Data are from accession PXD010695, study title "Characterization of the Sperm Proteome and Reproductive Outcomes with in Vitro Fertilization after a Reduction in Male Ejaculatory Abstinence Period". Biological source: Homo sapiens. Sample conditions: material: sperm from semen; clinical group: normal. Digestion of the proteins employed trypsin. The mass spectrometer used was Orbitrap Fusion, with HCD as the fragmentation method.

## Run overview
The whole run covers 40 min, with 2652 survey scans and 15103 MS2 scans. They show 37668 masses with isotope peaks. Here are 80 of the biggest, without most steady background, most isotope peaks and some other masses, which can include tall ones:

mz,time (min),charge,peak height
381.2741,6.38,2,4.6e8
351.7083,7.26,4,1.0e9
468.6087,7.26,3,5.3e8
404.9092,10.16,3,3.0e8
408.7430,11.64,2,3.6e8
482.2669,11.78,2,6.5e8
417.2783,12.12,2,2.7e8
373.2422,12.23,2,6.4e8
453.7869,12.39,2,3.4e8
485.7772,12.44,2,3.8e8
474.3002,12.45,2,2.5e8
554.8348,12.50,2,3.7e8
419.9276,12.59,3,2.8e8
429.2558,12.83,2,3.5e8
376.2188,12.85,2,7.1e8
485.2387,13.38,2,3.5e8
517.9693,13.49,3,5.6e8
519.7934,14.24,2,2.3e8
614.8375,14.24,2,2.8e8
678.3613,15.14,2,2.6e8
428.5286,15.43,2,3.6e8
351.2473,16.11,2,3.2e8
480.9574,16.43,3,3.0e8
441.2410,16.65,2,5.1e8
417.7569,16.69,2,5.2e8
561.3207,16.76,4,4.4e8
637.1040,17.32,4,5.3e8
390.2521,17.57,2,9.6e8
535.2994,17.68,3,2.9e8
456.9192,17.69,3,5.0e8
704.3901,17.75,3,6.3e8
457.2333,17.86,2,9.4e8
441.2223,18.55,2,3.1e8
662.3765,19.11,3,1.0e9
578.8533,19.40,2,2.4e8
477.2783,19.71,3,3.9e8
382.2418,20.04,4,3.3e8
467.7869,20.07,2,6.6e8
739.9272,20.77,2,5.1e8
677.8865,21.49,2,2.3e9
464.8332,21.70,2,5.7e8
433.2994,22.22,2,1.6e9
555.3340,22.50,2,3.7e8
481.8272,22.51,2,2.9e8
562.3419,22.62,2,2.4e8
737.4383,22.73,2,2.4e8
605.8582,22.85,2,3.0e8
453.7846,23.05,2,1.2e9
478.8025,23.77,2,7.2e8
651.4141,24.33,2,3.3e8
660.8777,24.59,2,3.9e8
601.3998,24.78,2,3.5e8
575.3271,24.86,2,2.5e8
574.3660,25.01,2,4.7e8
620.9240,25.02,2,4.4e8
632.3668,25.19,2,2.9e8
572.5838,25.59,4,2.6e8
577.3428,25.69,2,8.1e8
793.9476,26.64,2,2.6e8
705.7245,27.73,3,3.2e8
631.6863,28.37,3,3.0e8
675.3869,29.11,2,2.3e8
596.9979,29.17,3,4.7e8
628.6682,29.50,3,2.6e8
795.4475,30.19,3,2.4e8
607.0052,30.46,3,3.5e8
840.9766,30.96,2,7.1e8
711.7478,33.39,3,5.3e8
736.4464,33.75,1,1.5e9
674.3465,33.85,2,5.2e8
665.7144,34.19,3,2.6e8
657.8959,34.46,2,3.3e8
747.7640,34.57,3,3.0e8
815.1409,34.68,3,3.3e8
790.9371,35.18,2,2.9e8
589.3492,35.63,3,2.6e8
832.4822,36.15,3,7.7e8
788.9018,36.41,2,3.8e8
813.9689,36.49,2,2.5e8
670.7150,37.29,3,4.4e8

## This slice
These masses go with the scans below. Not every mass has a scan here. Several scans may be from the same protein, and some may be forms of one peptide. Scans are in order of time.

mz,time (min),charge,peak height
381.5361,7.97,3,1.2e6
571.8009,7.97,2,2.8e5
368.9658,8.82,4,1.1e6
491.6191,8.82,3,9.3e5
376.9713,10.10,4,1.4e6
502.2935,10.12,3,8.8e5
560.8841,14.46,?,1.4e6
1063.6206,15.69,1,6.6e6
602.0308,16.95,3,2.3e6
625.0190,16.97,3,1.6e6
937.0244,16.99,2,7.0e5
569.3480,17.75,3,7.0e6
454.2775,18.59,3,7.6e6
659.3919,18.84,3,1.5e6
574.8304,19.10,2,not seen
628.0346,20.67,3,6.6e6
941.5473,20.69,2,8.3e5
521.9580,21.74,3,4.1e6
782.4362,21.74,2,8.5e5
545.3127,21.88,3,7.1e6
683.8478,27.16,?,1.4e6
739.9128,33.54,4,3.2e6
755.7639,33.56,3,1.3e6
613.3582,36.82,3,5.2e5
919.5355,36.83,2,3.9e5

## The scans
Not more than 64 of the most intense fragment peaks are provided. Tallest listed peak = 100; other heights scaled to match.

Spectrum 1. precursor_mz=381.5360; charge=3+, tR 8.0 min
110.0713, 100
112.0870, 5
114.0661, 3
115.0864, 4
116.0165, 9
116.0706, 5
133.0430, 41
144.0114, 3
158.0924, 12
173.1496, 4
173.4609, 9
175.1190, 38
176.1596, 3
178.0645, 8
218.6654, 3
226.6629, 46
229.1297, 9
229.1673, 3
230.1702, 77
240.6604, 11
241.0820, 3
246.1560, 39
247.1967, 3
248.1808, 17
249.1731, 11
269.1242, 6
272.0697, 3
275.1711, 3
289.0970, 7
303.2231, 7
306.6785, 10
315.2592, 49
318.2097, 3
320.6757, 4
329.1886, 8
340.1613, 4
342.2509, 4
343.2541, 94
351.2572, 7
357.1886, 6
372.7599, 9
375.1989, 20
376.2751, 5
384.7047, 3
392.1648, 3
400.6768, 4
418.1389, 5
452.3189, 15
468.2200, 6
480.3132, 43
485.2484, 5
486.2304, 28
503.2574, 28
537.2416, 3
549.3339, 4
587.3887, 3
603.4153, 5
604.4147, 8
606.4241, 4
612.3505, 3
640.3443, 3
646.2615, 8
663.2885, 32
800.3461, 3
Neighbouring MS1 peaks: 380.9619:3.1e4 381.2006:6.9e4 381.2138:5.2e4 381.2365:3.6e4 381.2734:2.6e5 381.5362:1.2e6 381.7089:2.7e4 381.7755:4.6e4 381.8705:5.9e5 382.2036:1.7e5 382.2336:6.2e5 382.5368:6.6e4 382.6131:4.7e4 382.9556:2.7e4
Peptide call: [TMT6plex]-IHC[Carbamidomethyl]QEAR
Posterior probability: 99%
Source protein: Leucine-rich repeat transmembrane protein CCDC168 (CCDC168, Q8NDH2)
Ions assigned:
110.0713  immonium H
112.0870  immonium R-NH3
133.0430  immonium C(cam)
158.0924  y1-NH3
175.1190  y1
229.1297  y2-NH3
230.1702  whole tag
240.6604  b2^2
246.1560  y2
289.0970  internal C[Carbamidomethyl]Q
315.2592  a1
320.6757  b3^2
343.2541  b1
357.1886  y3-H2O
375.1989  y3
384.7047  b4^2
392.1648  y6-NH3^2
400.6768  y6^2
418.1389  internal C[Carbamidomethyl]QE
452.3189  a2
480.3132  b2
485.2484  y4-H2O
486.2304  y4-NH3
503.2574  y4
612.3505  a3
640.3443  b3
646.2615  y5-NH3
663.2885  y5
800.3461  y6

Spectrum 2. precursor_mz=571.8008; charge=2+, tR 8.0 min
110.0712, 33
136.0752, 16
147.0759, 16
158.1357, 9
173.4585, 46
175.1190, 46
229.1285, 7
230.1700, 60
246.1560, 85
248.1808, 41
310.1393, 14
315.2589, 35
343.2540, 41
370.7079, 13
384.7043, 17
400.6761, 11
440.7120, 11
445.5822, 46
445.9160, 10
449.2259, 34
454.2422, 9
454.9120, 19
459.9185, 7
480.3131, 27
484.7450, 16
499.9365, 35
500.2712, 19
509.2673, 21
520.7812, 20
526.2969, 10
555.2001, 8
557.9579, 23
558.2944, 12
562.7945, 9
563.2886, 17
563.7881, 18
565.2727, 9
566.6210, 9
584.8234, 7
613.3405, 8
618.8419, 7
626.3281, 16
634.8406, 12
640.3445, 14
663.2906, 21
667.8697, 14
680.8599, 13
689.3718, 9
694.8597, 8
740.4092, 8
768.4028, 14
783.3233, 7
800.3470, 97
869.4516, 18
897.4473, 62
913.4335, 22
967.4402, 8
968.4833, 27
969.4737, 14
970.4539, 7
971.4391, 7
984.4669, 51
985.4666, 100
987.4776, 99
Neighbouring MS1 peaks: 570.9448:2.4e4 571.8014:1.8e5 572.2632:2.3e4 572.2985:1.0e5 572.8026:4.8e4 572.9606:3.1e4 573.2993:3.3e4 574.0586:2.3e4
Same neutral mass as scan 1, at another charge and at about the same time. The peaks in common include that scan's b2, b3, b4^2, y1, y2, y5, y6 and y6^2.
Peptide call: [TMT6plex]-IHC[Carbamidomethyl]QEAR
Posterior probability: 99%
Source protein: Leucine-rich repeat transmembrane protein CCDC168 (CCDC168, Q8NDH2)
Ions assigned:
110.0712  immonium H
175.1190  y1
229.1285  y2-NH3
230.1700  whole tag
246.1560  y2
315.2589  a1
343.2540  b1
384.7043  b4^2
400.6761  y6^2
440.7120  b5-NH3^2
449.2259  b5^2
480.3131  b2
484.7450  b6^2
555.2001  internal HC[Carbamidomethyl]QE
562.7945  prec-H2O^2
563.2886  prec-NH3^2
563.7881  prec-NH3^2 13C
640.3445  b3
663.2906  y5
740.4092  a4
768.4028  b4
783.3233  y6-NH3
800.3470  y6
869.4516  a5
897.4473  b5
968.4833  b6

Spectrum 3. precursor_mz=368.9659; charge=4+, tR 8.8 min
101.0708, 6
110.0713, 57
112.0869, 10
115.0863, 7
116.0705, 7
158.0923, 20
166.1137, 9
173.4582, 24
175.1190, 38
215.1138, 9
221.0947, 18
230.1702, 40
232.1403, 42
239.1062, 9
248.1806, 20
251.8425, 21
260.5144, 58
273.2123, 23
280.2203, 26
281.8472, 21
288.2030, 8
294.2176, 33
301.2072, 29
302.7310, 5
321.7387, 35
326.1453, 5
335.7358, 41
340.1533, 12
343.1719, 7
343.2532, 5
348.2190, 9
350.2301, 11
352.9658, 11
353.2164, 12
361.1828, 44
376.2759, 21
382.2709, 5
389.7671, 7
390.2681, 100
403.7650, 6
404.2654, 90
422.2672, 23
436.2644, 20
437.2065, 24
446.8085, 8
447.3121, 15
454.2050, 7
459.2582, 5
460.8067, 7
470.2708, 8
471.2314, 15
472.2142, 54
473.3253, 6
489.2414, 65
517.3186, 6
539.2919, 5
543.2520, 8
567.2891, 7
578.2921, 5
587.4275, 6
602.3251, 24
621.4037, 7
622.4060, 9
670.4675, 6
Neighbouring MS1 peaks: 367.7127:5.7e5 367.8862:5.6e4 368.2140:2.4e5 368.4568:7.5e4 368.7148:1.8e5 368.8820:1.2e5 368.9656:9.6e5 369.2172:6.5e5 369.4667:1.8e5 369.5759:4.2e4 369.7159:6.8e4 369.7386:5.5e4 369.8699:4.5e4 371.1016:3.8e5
Peptide call: [TMT6plex]-K[TMT6plex]M[Oxidation]HLQEGR
Posterior probability: 99%
Source protein: Formin-binding protein 1-like (FNBP1L, Q5T0N5)
Ions assigned:
101.0708  immonium Q
110.0713  immonium H
112.0869  immonium R-NH3
158.0923  y1-NH3
175.1190  y1
215.1138  y2-NH3
230.1702  whole tag
232.1403  y2
294.2176  b1^2
343.1719  y3-H2O
352.9658  prec-CH4SO^4
353.2164  prec-CH4SO^4 13C
361.1828  y3
436.2644  b3^2
471.2314  y4-H2O
472.2142  y4-NH3
489.2414  y4
587.4275  b1
602.3251  y5
670.4675  b2-CH4SO

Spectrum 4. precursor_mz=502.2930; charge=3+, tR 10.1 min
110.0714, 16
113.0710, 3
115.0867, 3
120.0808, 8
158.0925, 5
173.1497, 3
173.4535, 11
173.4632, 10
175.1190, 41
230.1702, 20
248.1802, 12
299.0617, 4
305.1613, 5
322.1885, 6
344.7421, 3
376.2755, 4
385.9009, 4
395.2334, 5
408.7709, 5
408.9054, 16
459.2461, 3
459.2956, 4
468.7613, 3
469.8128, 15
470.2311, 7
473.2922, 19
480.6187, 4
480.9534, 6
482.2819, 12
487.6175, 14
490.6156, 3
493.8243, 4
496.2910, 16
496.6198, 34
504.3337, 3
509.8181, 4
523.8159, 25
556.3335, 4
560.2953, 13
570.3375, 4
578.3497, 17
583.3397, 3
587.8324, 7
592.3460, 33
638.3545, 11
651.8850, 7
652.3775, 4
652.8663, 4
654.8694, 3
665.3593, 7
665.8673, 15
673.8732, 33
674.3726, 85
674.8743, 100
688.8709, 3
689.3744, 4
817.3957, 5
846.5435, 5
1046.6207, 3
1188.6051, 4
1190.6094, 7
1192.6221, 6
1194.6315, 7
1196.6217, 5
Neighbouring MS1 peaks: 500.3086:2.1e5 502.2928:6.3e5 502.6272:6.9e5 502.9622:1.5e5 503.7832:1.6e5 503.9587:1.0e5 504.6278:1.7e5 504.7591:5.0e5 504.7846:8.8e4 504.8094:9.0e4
Peptide call: [TMT6plex]-TK[TMT6plex]QETHFR
Posterior probability: 99%
Source protein: Leucine-rich repeat transmembrane protein CCDC168 (CCDC168, Q8NDH2)
Ions assigned:
110.0714  immonium H
120.0808  immonium F
158.0925  y1-NH3
175.1190  y1
230.1702  whole tag
305.1613  y2-NH3
322.1885  y2
344.7421  b2^2
408.7709  b3^2
459.2461  y3
473.2922  b4^2
496.2910  prec-H2O^3
496.6198  prec-NH3^3
523.8159  b5^2
560.2953  y4
583.3397  b6-H2O^2
587.8324  y7^2
592.3460  b6^2
817.3957  y6
1046.6207  b5

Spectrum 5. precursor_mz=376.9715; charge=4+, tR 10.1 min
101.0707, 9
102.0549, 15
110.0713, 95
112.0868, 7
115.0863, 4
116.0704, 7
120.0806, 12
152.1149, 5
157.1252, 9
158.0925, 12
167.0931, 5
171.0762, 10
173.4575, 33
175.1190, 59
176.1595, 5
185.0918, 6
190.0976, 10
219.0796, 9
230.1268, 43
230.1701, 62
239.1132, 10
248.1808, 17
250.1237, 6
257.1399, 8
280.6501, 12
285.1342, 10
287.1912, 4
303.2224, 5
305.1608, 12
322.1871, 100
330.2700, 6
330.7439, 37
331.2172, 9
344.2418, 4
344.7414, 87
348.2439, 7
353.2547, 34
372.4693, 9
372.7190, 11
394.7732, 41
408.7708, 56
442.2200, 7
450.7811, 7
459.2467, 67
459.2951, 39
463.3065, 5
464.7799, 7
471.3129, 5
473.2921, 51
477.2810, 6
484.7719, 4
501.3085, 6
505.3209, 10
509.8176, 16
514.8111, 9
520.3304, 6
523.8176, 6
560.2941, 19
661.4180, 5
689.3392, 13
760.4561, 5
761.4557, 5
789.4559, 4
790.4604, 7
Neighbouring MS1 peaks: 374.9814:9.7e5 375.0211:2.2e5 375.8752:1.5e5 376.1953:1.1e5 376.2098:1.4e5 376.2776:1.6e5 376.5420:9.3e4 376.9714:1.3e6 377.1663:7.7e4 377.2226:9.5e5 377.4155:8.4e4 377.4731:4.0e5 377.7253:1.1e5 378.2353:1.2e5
The same neutral mass as scan 4, in a different charge state and at about the same time. Shared peaks include scan 4's b2^2, b3^2, b4^2, b5^2, y1, y2, y3 and y4.
Peptide call: [TMT6plex]-TK[TMT6plex]QETHFR
Posterior probability: 99%
Source protein: Leucine-rich repeat transmembrane protein CCDC168 (CCDC168, Q8NDH2)
Ions assigned:
101.0707  immonium Q
102.0549  immonium E
110.0713  immonium H
112.0868  immonium R-NH3
120.0806  immonium F
158.0925  y1-NH3
175.1190  y1
230.1268  y3^2
230.1701  whole tag
239.1132  internal TH
257.1399  internal HF-CO
280.6501  y4^2
285.1342  internal HF
303.2224  a1
305.1608  y2-NH3
322.1871  y2
331.2172  b1
344.7414  b2^2
372.4693  prec-H2O^4
372.7190  prec-NH3^4
408.7708  b3^2
442.2200  y3-NH3
459.2467  y3
464.7799  b4-NH3^2
473.2921  b4^2
514.8111  b5-H2O^2
523.8176  b5^2
560.2941  y4
689.3392  y5

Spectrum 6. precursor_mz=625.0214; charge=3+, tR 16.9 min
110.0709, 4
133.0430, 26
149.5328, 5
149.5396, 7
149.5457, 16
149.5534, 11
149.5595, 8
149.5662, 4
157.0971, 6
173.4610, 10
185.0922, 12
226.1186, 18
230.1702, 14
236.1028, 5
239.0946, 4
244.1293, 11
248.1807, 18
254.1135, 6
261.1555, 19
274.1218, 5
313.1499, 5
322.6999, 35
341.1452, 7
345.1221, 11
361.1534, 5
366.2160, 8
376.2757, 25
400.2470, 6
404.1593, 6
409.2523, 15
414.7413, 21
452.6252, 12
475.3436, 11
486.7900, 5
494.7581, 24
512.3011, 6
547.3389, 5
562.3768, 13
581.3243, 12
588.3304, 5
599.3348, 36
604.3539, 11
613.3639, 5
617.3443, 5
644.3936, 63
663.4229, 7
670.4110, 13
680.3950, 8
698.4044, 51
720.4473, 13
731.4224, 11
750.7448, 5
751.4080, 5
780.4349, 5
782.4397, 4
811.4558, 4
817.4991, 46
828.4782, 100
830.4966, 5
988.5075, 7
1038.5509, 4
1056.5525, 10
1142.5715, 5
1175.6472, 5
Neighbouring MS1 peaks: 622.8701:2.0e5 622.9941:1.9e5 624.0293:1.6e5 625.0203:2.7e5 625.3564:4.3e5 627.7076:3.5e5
Peptide call: [TMT6plex]-GGPASVPSSSPGTSVK[TMT6plex]
Posterior probability: 99%
Source protein: Cytoplasmic dynein 1 light intermediate chain 2 (DYNC1LI2, O43237)
Ions assigned:
226.1186  internal GPA
230.1702  whole tag
313.1499  internal GPAS
376.2757  y1
400.2470  y6-H2O^2
409.2523  y6^2
475.3436  y2
512.3011  b4
562.3768  y3
581.3243  b5-H2O
588.3304  y10^2
599.3348  b5
663.4229  y4
670.4110  a6
680.3950  b6-H2O
698.4044  b6
720.4473  y5
817.4991  y6
1038.5509  b10-H2O
1056.5525  b10
1175.6472  y10

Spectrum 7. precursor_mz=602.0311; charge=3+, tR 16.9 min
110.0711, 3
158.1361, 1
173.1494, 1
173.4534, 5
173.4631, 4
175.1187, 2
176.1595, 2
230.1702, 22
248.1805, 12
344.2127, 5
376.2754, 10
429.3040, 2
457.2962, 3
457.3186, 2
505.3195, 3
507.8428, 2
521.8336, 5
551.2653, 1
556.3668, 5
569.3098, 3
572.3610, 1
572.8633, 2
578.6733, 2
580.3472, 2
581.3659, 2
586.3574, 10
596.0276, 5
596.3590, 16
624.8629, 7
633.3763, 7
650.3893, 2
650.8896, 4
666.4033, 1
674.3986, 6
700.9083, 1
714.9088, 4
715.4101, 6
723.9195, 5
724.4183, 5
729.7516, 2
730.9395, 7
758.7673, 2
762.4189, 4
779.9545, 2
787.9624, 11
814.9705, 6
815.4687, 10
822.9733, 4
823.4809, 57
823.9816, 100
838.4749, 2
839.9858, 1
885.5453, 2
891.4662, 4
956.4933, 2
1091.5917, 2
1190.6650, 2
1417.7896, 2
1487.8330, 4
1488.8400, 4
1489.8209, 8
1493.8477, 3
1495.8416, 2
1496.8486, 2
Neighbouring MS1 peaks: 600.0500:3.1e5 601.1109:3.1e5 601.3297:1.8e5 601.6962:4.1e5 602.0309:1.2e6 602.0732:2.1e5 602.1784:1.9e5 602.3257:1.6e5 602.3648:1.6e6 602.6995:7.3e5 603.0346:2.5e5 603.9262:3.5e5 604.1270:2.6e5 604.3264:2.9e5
Peptide call: [TMT6plex]-NLVK[TMT6plex]EEQEK[TMT6plex]
Posterior probability: 99%
Source protein: ADP-ribosylation factor-binding protein GGA2 (GGA2, Q9UJY4)
Ions assigned:
230.1702  whole tag
344.2127  b1
376.2754  y1
429.3040  a2
457.2962  b2
457.3186  b4^2
505.3195  y2
521.8336  b5^2
556.3668  b3
586.3574  b6^2
596.0276  prec-H2O^3
596.3590  prec-NH3^3
624.8629  y6^2
633.3763  y3
650.3893  b7^2
674.3986  y7^2
714.9088  b8^2
715.4101  b8^2 13C
730.9395  y8^2
762.4189  y4
891.4662  y5

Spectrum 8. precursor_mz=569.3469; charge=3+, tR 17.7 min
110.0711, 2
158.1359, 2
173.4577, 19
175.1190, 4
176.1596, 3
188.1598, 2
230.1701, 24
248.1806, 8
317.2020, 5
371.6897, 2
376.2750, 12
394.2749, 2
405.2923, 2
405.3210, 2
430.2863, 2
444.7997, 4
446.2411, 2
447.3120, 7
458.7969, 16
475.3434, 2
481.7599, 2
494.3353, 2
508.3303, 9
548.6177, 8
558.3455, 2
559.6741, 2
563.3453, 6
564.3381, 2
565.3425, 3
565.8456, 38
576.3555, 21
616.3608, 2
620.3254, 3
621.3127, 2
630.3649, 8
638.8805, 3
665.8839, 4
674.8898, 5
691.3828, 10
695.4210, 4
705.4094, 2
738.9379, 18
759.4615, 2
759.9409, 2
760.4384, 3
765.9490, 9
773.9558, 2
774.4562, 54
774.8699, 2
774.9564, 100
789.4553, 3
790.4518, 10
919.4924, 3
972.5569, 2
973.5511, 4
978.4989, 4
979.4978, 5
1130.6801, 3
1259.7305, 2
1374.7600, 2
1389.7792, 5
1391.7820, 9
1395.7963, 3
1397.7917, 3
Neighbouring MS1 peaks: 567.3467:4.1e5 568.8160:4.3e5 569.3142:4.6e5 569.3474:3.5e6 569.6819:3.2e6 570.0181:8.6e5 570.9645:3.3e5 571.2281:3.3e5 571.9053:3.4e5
Peptide call: [TMT6plex]-SIK[TMT6plex]EVDEAK[TMT6plex]
Posterior probability: 99%
Source protein: Calpastatin (CAST, P20810)
Ions assigned:
230.1701  whole tag
317.2020  b1
376.2750  y1
394.2749  b3^2
430.2863  b2
447.3120  y2
458.7969  b4^2
508.3303  b5^2
558.3455  y3-H2O
563.3453  prec-H2O^3
565.8456  b6^2
576.3555  y3
630.3649  b7^2
638.8805  y7^2
665.8839  b8^2
691.3828  y4
695.4210  y8^2
790.4518  y5
919.4924  y6
1130.6801  b6
1259.7305  b7

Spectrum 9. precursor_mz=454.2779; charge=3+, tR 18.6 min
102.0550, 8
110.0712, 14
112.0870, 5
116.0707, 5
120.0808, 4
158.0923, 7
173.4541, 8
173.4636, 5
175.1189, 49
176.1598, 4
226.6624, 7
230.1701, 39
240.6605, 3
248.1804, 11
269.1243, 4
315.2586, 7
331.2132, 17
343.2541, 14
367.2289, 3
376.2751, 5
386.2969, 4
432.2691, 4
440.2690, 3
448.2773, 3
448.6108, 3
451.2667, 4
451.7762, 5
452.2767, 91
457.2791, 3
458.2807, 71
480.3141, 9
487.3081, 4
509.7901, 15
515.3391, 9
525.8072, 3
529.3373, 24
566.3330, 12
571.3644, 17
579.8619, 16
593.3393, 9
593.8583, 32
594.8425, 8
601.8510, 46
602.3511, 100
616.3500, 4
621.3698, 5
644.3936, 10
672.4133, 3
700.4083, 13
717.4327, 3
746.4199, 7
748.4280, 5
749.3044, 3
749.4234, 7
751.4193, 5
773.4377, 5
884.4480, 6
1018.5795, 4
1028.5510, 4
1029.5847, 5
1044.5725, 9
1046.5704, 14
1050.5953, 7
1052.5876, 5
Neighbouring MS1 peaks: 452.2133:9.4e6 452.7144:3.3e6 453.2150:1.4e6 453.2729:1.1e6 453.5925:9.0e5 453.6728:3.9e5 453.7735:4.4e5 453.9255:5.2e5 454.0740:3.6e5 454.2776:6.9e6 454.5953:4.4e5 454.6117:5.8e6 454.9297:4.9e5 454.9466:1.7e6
Peptide call: [TMT6plex]-IDLEK[TMT6plex]ER
Posterior probability: 99%
Source protein: Ras-related protein Rab-21 (RAB21, Q9UL25)
Ions assigned:
102.0550  immonium E
112.0870  immonium R-NH3
158.0923  y1-NH3
175.1189  y1
230.1701  whole tag
315.2586  a1
331.2132  y3^2
343.2541  b1
440.2690  b2-H2O
448.2773  prec-H2O^3
448.6108  prec-H2O^3 13C
452.2767  y5^2
458.2807  b2
487.3081  internal EK[TMT6plex]
509.7901  y6^2
529.3373  b5^2
571.3644  b3
593.8583  b6^2
616.3500  internal EK[TMT6plex]E
644.3936  y3-NH3
672.4133  a4
700.4083  b4
773.4377  y4-NH3
1018.5795  y6

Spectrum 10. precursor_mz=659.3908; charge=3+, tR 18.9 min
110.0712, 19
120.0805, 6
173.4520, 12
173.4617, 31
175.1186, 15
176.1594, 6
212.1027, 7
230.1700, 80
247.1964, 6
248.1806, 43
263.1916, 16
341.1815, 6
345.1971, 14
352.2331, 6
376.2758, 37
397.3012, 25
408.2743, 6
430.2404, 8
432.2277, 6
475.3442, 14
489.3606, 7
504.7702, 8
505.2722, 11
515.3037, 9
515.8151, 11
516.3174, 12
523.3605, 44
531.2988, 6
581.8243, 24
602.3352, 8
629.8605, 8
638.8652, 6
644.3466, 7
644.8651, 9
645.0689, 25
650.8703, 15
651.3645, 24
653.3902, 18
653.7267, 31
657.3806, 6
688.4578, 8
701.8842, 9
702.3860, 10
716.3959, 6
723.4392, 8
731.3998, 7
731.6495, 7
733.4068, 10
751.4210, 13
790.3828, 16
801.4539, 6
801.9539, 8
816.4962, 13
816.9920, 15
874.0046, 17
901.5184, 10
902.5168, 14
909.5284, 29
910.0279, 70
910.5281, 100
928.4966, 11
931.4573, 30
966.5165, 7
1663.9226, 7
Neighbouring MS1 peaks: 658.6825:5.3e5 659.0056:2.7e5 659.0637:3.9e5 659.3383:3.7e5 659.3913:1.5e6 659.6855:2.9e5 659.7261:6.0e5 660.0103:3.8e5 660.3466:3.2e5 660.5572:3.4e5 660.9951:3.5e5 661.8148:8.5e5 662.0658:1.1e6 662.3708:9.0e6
Peptide call: [TMT6plex]-DSVEGVDK[TMT6plex]NVVK[TMT6plex]
Posterior probability: 99%
Source protein: Leucine-rich repeat transmembrane protein CCDC168 (CCDC168, Q8NDH2)
Ions assigned:
230.1700  whole tag
345.1971  b1
376.2758  y1
432.2277  b2
475.3442  y2
523.3605  y5^2
531.2988  b3
644.8651  b8^2
653.3902  prec-H2O^3
653.7267  prec-H2O^3 13C
688.4578  y4
701.8842  b9^2
702.3860  b9^2 13C
723.4392  y9^2
751.4210  b10^2
816.4962  y11^2
816.9920  y11^2 13C
931.4573  b7

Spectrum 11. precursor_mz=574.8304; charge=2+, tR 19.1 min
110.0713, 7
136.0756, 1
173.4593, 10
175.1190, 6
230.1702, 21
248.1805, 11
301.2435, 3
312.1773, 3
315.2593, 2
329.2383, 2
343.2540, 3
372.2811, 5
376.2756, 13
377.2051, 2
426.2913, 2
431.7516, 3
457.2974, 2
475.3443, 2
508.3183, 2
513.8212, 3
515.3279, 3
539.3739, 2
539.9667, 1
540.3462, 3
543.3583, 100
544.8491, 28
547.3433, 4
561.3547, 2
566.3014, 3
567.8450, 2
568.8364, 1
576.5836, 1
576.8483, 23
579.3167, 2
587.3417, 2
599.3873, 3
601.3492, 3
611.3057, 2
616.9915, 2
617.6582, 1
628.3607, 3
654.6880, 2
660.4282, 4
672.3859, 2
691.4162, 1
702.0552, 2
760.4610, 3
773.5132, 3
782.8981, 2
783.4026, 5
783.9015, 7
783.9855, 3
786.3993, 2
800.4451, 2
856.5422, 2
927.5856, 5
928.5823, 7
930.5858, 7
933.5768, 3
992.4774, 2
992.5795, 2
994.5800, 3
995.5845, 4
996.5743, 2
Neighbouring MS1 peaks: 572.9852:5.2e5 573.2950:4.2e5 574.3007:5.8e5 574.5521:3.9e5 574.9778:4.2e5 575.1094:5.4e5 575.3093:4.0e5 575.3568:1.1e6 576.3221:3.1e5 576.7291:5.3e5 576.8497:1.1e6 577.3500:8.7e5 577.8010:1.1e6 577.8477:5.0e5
Peptide call: not identified

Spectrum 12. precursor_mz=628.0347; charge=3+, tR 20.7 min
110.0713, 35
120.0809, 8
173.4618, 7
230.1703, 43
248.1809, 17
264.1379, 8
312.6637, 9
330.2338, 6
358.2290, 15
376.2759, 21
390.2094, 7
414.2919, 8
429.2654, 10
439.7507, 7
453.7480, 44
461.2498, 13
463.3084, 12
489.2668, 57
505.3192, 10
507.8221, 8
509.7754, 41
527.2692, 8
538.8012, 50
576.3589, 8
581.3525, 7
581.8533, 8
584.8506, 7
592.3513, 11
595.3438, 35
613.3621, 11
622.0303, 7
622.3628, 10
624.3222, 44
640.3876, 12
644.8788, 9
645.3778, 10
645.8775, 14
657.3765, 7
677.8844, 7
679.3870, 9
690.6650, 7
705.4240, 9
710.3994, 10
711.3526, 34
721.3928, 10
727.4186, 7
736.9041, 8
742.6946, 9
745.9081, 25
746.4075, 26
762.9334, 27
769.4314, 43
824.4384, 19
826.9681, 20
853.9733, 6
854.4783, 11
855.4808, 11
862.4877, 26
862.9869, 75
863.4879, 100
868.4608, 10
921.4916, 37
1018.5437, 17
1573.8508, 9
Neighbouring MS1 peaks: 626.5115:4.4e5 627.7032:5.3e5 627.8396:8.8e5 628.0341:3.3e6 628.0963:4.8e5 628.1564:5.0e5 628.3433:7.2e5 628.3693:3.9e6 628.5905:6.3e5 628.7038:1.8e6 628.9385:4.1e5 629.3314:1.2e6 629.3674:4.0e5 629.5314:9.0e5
Peptide call: [TMT6plex]-QAVEK[TMT6plex]FEESK[TMT6plex]
Posterior probability: 99%
Source protein: Endophilin-A3 (SH3GL3, Q99963)
Ions assigned:
120.0809  immonium F
230.1703  whole tag
330.2338  a1
358.2290  b1
376.2759  y1
429.2654  b2
463.3084  y2
507.8221  b5^2
581.3525  b6^2
581.8533  b6^2 13C
592.3513  y3
613.3621  y6^2
622.0303  prec-H2O^3
622.3628  prec-NH3^3
645.8775  b7^2
657.3765  b4
677.8844  y7^2
710.3994  b8^2
721.3928  y4
727.4186  y8^2
762.9334  y9^2
868.4608  y5

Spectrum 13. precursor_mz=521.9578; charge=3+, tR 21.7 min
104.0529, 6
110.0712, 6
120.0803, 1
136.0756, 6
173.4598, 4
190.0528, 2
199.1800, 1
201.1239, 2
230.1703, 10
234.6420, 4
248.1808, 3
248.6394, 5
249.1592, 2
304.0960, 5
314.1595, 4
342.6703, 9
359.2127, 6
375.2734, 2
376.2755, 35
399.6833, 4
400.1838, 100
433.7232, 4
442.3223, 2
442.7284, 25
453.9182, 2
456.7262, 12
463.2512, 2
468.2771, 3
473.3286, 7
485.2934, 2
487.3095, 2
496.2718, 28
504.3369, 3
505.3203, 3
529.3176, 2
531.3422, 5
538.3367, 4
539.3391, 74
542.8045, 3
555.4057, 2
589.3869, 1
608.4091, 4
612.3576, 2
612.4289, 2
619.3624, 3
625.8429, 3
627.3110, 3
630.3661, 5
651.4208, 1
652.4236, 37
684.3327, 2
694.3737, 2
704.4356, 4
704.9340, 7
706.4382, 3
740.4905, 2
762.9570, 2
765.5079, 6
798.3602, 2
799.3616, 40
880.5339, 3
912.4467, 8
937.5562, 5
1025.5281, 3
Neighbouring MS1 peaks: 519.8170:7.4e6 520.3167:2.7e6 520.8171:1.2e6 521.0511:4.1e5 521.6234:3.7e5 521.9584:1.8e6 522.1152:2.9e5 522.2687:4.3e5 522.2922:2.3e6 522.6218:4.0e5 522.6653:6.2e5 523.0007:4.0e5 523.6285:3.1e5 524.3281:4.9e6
Peptide call: [TMT6plex]-EHMGDILYK[TMT6plex]
Posterior probability: 99%
Source protein: V-type proton ATPase catalytic subunit A (ATP6V1A, P38606)
Ions assigned:
104.0529  immonium M
110.0712  immonium H
136.0756  immonium Y
230.1703  whole tag
248.6394  b2^2
304.0960  internal MGD
314.1595  b3^2
342.6703  b4^2
359.2127  b1
376.2755  y1
400.1838  b5^2
456.7262  b6^2
468.2771  a2
496.2718  b2
539.3391  y2
627.3110  b3
652.4236  y3
684.3327  b4
765.5079  y4
799.3616  b5
880.5339  y5
912.4467  b6
937.5562  y6
1025.5281  b7

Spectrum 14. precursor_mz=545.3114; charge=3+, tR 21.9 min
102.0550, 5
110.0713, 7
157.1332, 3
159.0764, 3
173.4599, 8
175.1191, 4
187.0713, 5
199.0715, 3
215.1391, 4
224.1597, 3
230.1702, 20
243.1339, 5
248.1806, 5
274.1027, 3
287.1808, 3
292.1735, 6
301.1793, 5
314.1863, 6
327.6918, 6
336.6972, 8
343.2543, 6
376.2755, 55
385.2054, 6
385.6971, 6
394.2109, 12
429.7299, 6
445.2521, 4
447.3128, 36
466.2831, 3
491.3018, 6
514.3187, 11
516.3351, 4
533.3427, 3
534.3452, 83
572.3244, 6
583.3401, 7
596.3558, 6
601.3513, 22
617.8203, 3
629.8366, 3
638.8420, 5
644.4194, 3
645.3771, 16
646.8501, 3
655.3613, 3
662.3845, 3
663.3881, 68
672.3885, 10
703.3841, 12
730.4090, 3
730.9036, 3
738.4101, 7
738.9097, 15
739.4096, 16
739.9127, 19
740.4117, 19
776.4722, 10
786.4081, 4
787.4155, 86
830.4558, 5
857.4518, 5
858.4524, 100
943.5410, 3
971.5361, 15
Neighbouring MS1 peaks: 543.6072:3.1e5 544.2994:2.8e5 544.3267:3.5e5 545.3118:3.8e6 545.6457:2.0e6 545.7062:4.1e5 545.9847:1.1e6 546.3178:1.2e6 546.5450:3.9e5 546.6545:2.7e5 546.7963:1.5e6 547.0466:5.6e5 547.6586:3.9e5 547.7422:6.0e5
Peptide call: [TMT6plex]-LGNSADALESAK[TMT6plex]
Posterior probability: 99%
Source protein: Peroxisomal membrane protein 11B (PEX11B, O96011)
Ions assigned:
102.0550  immonium E
159.0764  internal SA
187.0713  internal AD
215.1391  internal LE-CO
224.1597  y2^2
230.1702  whole tag
243.1339  internal LE
274.1027  internal SAD
343.2543  b1
376.2755  y1
447.3128  y2
514.3187  b3
516.3351  y3-H2O
534.3452  y3
583.3401  b4-H2O
601.3513  b4
645.3771  y4-H2O
655.3613  b5-NH3
663.3881  y4
672.3885  b5
776.4722  y5
787.4155  b6
830.4558  a7
858.4524  b7
943.5410  a8
971.5361  b8

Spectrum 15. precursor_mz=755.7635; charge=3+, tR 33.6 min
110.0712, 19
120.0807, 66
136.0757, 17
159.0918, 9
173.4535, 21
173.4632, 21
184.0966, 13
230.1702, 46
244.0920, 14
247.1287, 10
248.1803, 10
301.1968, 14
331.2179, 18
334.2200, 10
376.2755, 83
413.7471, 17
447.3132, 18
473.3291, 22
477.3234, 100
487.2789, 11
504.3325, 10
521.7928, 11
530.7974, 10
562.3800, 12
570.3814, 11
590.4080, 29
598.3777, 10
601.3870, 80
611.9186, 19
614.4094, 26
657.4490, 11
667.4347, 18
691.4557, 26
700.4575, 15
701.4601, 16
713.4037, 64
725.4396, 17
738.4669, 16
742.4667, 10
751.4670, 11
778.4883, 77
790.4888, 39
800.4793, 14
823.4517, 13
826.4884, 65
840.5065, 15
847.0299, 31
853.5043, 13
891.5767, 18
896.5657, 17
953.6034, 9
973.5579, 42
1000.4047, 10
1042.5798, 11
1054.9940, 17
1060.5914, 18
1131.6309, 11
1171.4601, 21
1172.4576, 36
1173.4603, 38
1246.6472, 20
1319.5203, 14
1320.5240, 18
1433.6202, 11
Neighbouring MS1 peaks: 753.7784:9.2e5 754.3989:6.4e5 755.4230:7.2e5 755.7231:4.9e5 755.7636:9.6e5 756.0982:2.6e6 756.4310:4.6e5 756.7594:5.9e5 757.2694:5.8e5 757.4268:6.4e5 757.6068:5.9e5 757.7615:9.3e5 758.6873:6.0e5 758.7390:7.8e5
Peptide call: [TMT6plex]-TPGLDLFSADQLSTITK[TMT6plex]
Posterior probability: 99%
Source protein: Leucine-rich repeat transmembrane protein CCDC168 (CCDC168, Q8NDH2)
Ions assigned:
120.0807  immonium F
230.1702  whole tag
244.0920  internal DQ
331.2179  b1
376.2755  y1
477.3234  y2
570.3814  a4
590.4080  y3
598.3777  b4
691.4557  y4
713.4037  b5
778.4883  y5
826.4884  b6
891.5767  y6
973.5579  b7
1042.5798  b8-H2O
1060.5914  b8
1131.6309  b9
1246.6472  b10

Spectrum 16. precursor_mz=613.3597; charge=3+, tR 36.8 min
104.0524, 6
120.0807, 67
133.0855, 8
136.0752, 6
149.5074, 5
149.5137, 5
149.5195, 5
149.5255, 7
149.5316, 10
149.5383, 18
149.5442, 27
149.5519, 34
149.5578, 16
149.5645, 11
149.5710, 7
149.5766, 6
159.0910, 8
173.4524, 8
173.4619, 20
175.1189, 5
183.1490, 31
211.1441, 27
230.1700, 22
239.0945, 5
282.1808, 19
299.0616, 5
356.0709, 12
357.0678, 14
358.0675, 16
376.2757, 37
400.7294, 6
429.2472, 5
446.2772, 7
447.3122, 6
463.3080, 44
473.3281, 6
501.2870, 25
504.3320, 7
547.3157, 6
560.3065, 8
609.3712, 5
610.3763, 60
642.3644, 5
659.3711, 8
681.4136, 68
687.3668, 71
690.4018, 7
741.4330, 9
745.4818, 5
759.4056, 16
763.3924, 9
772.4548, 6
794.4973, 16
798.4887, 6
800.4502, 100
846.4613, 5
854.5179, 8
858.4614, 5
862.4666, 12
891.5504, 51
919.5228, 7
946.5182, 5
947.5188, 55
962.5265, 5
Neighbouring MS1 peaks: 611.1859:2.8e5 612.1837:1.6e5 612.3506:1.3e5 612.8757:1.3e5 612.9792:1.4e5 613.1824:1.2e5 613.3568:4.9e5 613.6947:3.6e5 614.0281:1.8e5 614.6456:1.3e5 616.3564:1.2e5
Peptide call: [TMT6plex]-AAEWLFPLAFSK[TMT6plex]
Posterior probability: 99%
Source protein: NAD(+) hydrolase SARM1 (SARM1, Q6SZW1)
Ions assigned:
120.0807  immonium F
159.0910  immonium W
183.1490  internal PL-CO
211.1441  internal PL
230.1700  whole tag
282.1808  internal PLA
376.2757  y1
429.2472  internal FPLA
446.2772  y6^2
463.3080  y2
501.2870  b3
610.3763  y3
659.3711  a4
681.4136  y4
687.3668  b4
772.4548  a5
794.4973  y5
800.4502  b5
891.5504  y6
919.5228  a6
947.5188  b6

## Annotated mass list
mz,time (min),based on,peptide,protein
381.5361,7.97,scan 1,[TMT6plex]-IHC[Carbamidomethyl]QEAR,CCDC168
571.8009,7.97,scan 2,[TMT6plex]-IHC[Carbamidomethyl]QEAR,CCDC168
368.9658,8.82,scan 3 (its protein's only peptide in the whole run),[TMT6plex]-K[TMT6plex]M[Oxidation]HLQEGR,FNBP1L (rests on one peptide)
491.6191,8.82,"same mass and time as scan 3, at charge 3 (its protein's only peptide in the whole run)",[TMT6plex]-K[TMT6plex]M[Oxidation]HLQEGR,FNBP1L (rests on one peptide)
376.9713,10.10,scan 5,[TMT6plex]-TK[TMT6plex]QETHFR,CCDC168
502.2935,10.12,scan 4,[TMT6plex]-TK[TMT6plex]QETHFR,CCDC168
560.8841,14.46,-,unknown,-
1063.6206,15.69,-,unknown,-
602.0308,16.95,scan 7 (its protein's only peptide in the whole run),[TMT6plex]-NLVK[TMT6plex]EEQEK[TMT6plex],GGA2 (rests on one peptide)
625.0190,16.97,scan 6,[TMT6plex]-GGPASVPSSSPGTSVK[TMT6plex],DYNC1LI2
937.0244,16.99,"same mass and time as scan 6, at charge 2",[TMT6plex]-GGPASVPSSSPGTSVK[TMT6plex],DYNC1LI2
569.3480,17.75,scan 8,[TMT6plex]-SIK[TMT6plex]EVDEAK[TMT6plex],CAST
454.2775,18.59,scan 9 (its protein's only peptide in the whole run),[TMT6plex]-IDLEK[TMT6plex]ER,RAB21 (rests on one peptide)
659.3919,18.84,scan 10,[TMT6plex]-DSVEGVDK[TMT6plex]NVVK[TMT6plex],CCDC168
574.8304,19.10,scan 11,unknown,-
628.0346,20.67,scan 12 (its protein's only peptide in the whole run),[TMT6plex]-QAVEK[TMT6plex]FEESK[TMT6plex],SH3GL3 (rests on one peptide)
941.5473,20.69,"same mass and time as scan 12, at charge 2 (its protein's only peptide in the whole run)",[TMT6plex]-QAVEK[TMT6plex]FEESK[TMT6plex],SH3GL3 (rests on one peptide)
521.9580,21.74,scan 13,[TMT6plex]-EHMGDILYK[TMT6plex],ATP6V1A
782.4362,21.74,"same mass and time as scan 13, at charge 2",[TMT6plex]-EHMGDILYK[TMT6plex],ATP6V1A
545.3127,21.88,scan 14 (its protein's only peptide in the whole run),[TMT6plex]-LGNSADALESAK[TMT6plex],PEX11B (rests on one peptide)
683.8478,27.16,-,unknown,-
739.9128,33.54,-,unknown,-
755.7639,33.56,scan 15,[TMT6plex]-TPGLDLFSADQLSTITK[TMT6plex],CCDC168
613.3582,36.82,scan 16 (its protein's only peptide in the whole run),[TMT6plex]-AAEWLFPLAFSK[TMT6plex],SARM1 (rests on one peptide)
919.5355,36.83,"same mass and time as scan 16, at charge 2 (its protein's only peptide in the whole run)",[TMT6plex]-AAEWLFPLAFSK[TMT6plex],SARM1 (rests on one peptide)

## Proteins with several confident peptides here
- Scans 1, 2, 4, 5, 10 and 15: 4 peptides of Leucine-rich repeat transmembrane protein CCDC168 (CCDC168, Q8NDH2). These scans cover residues 2041-2048, 3437-3453, 5508-5514 and 5600-5611 of its 7081 residues.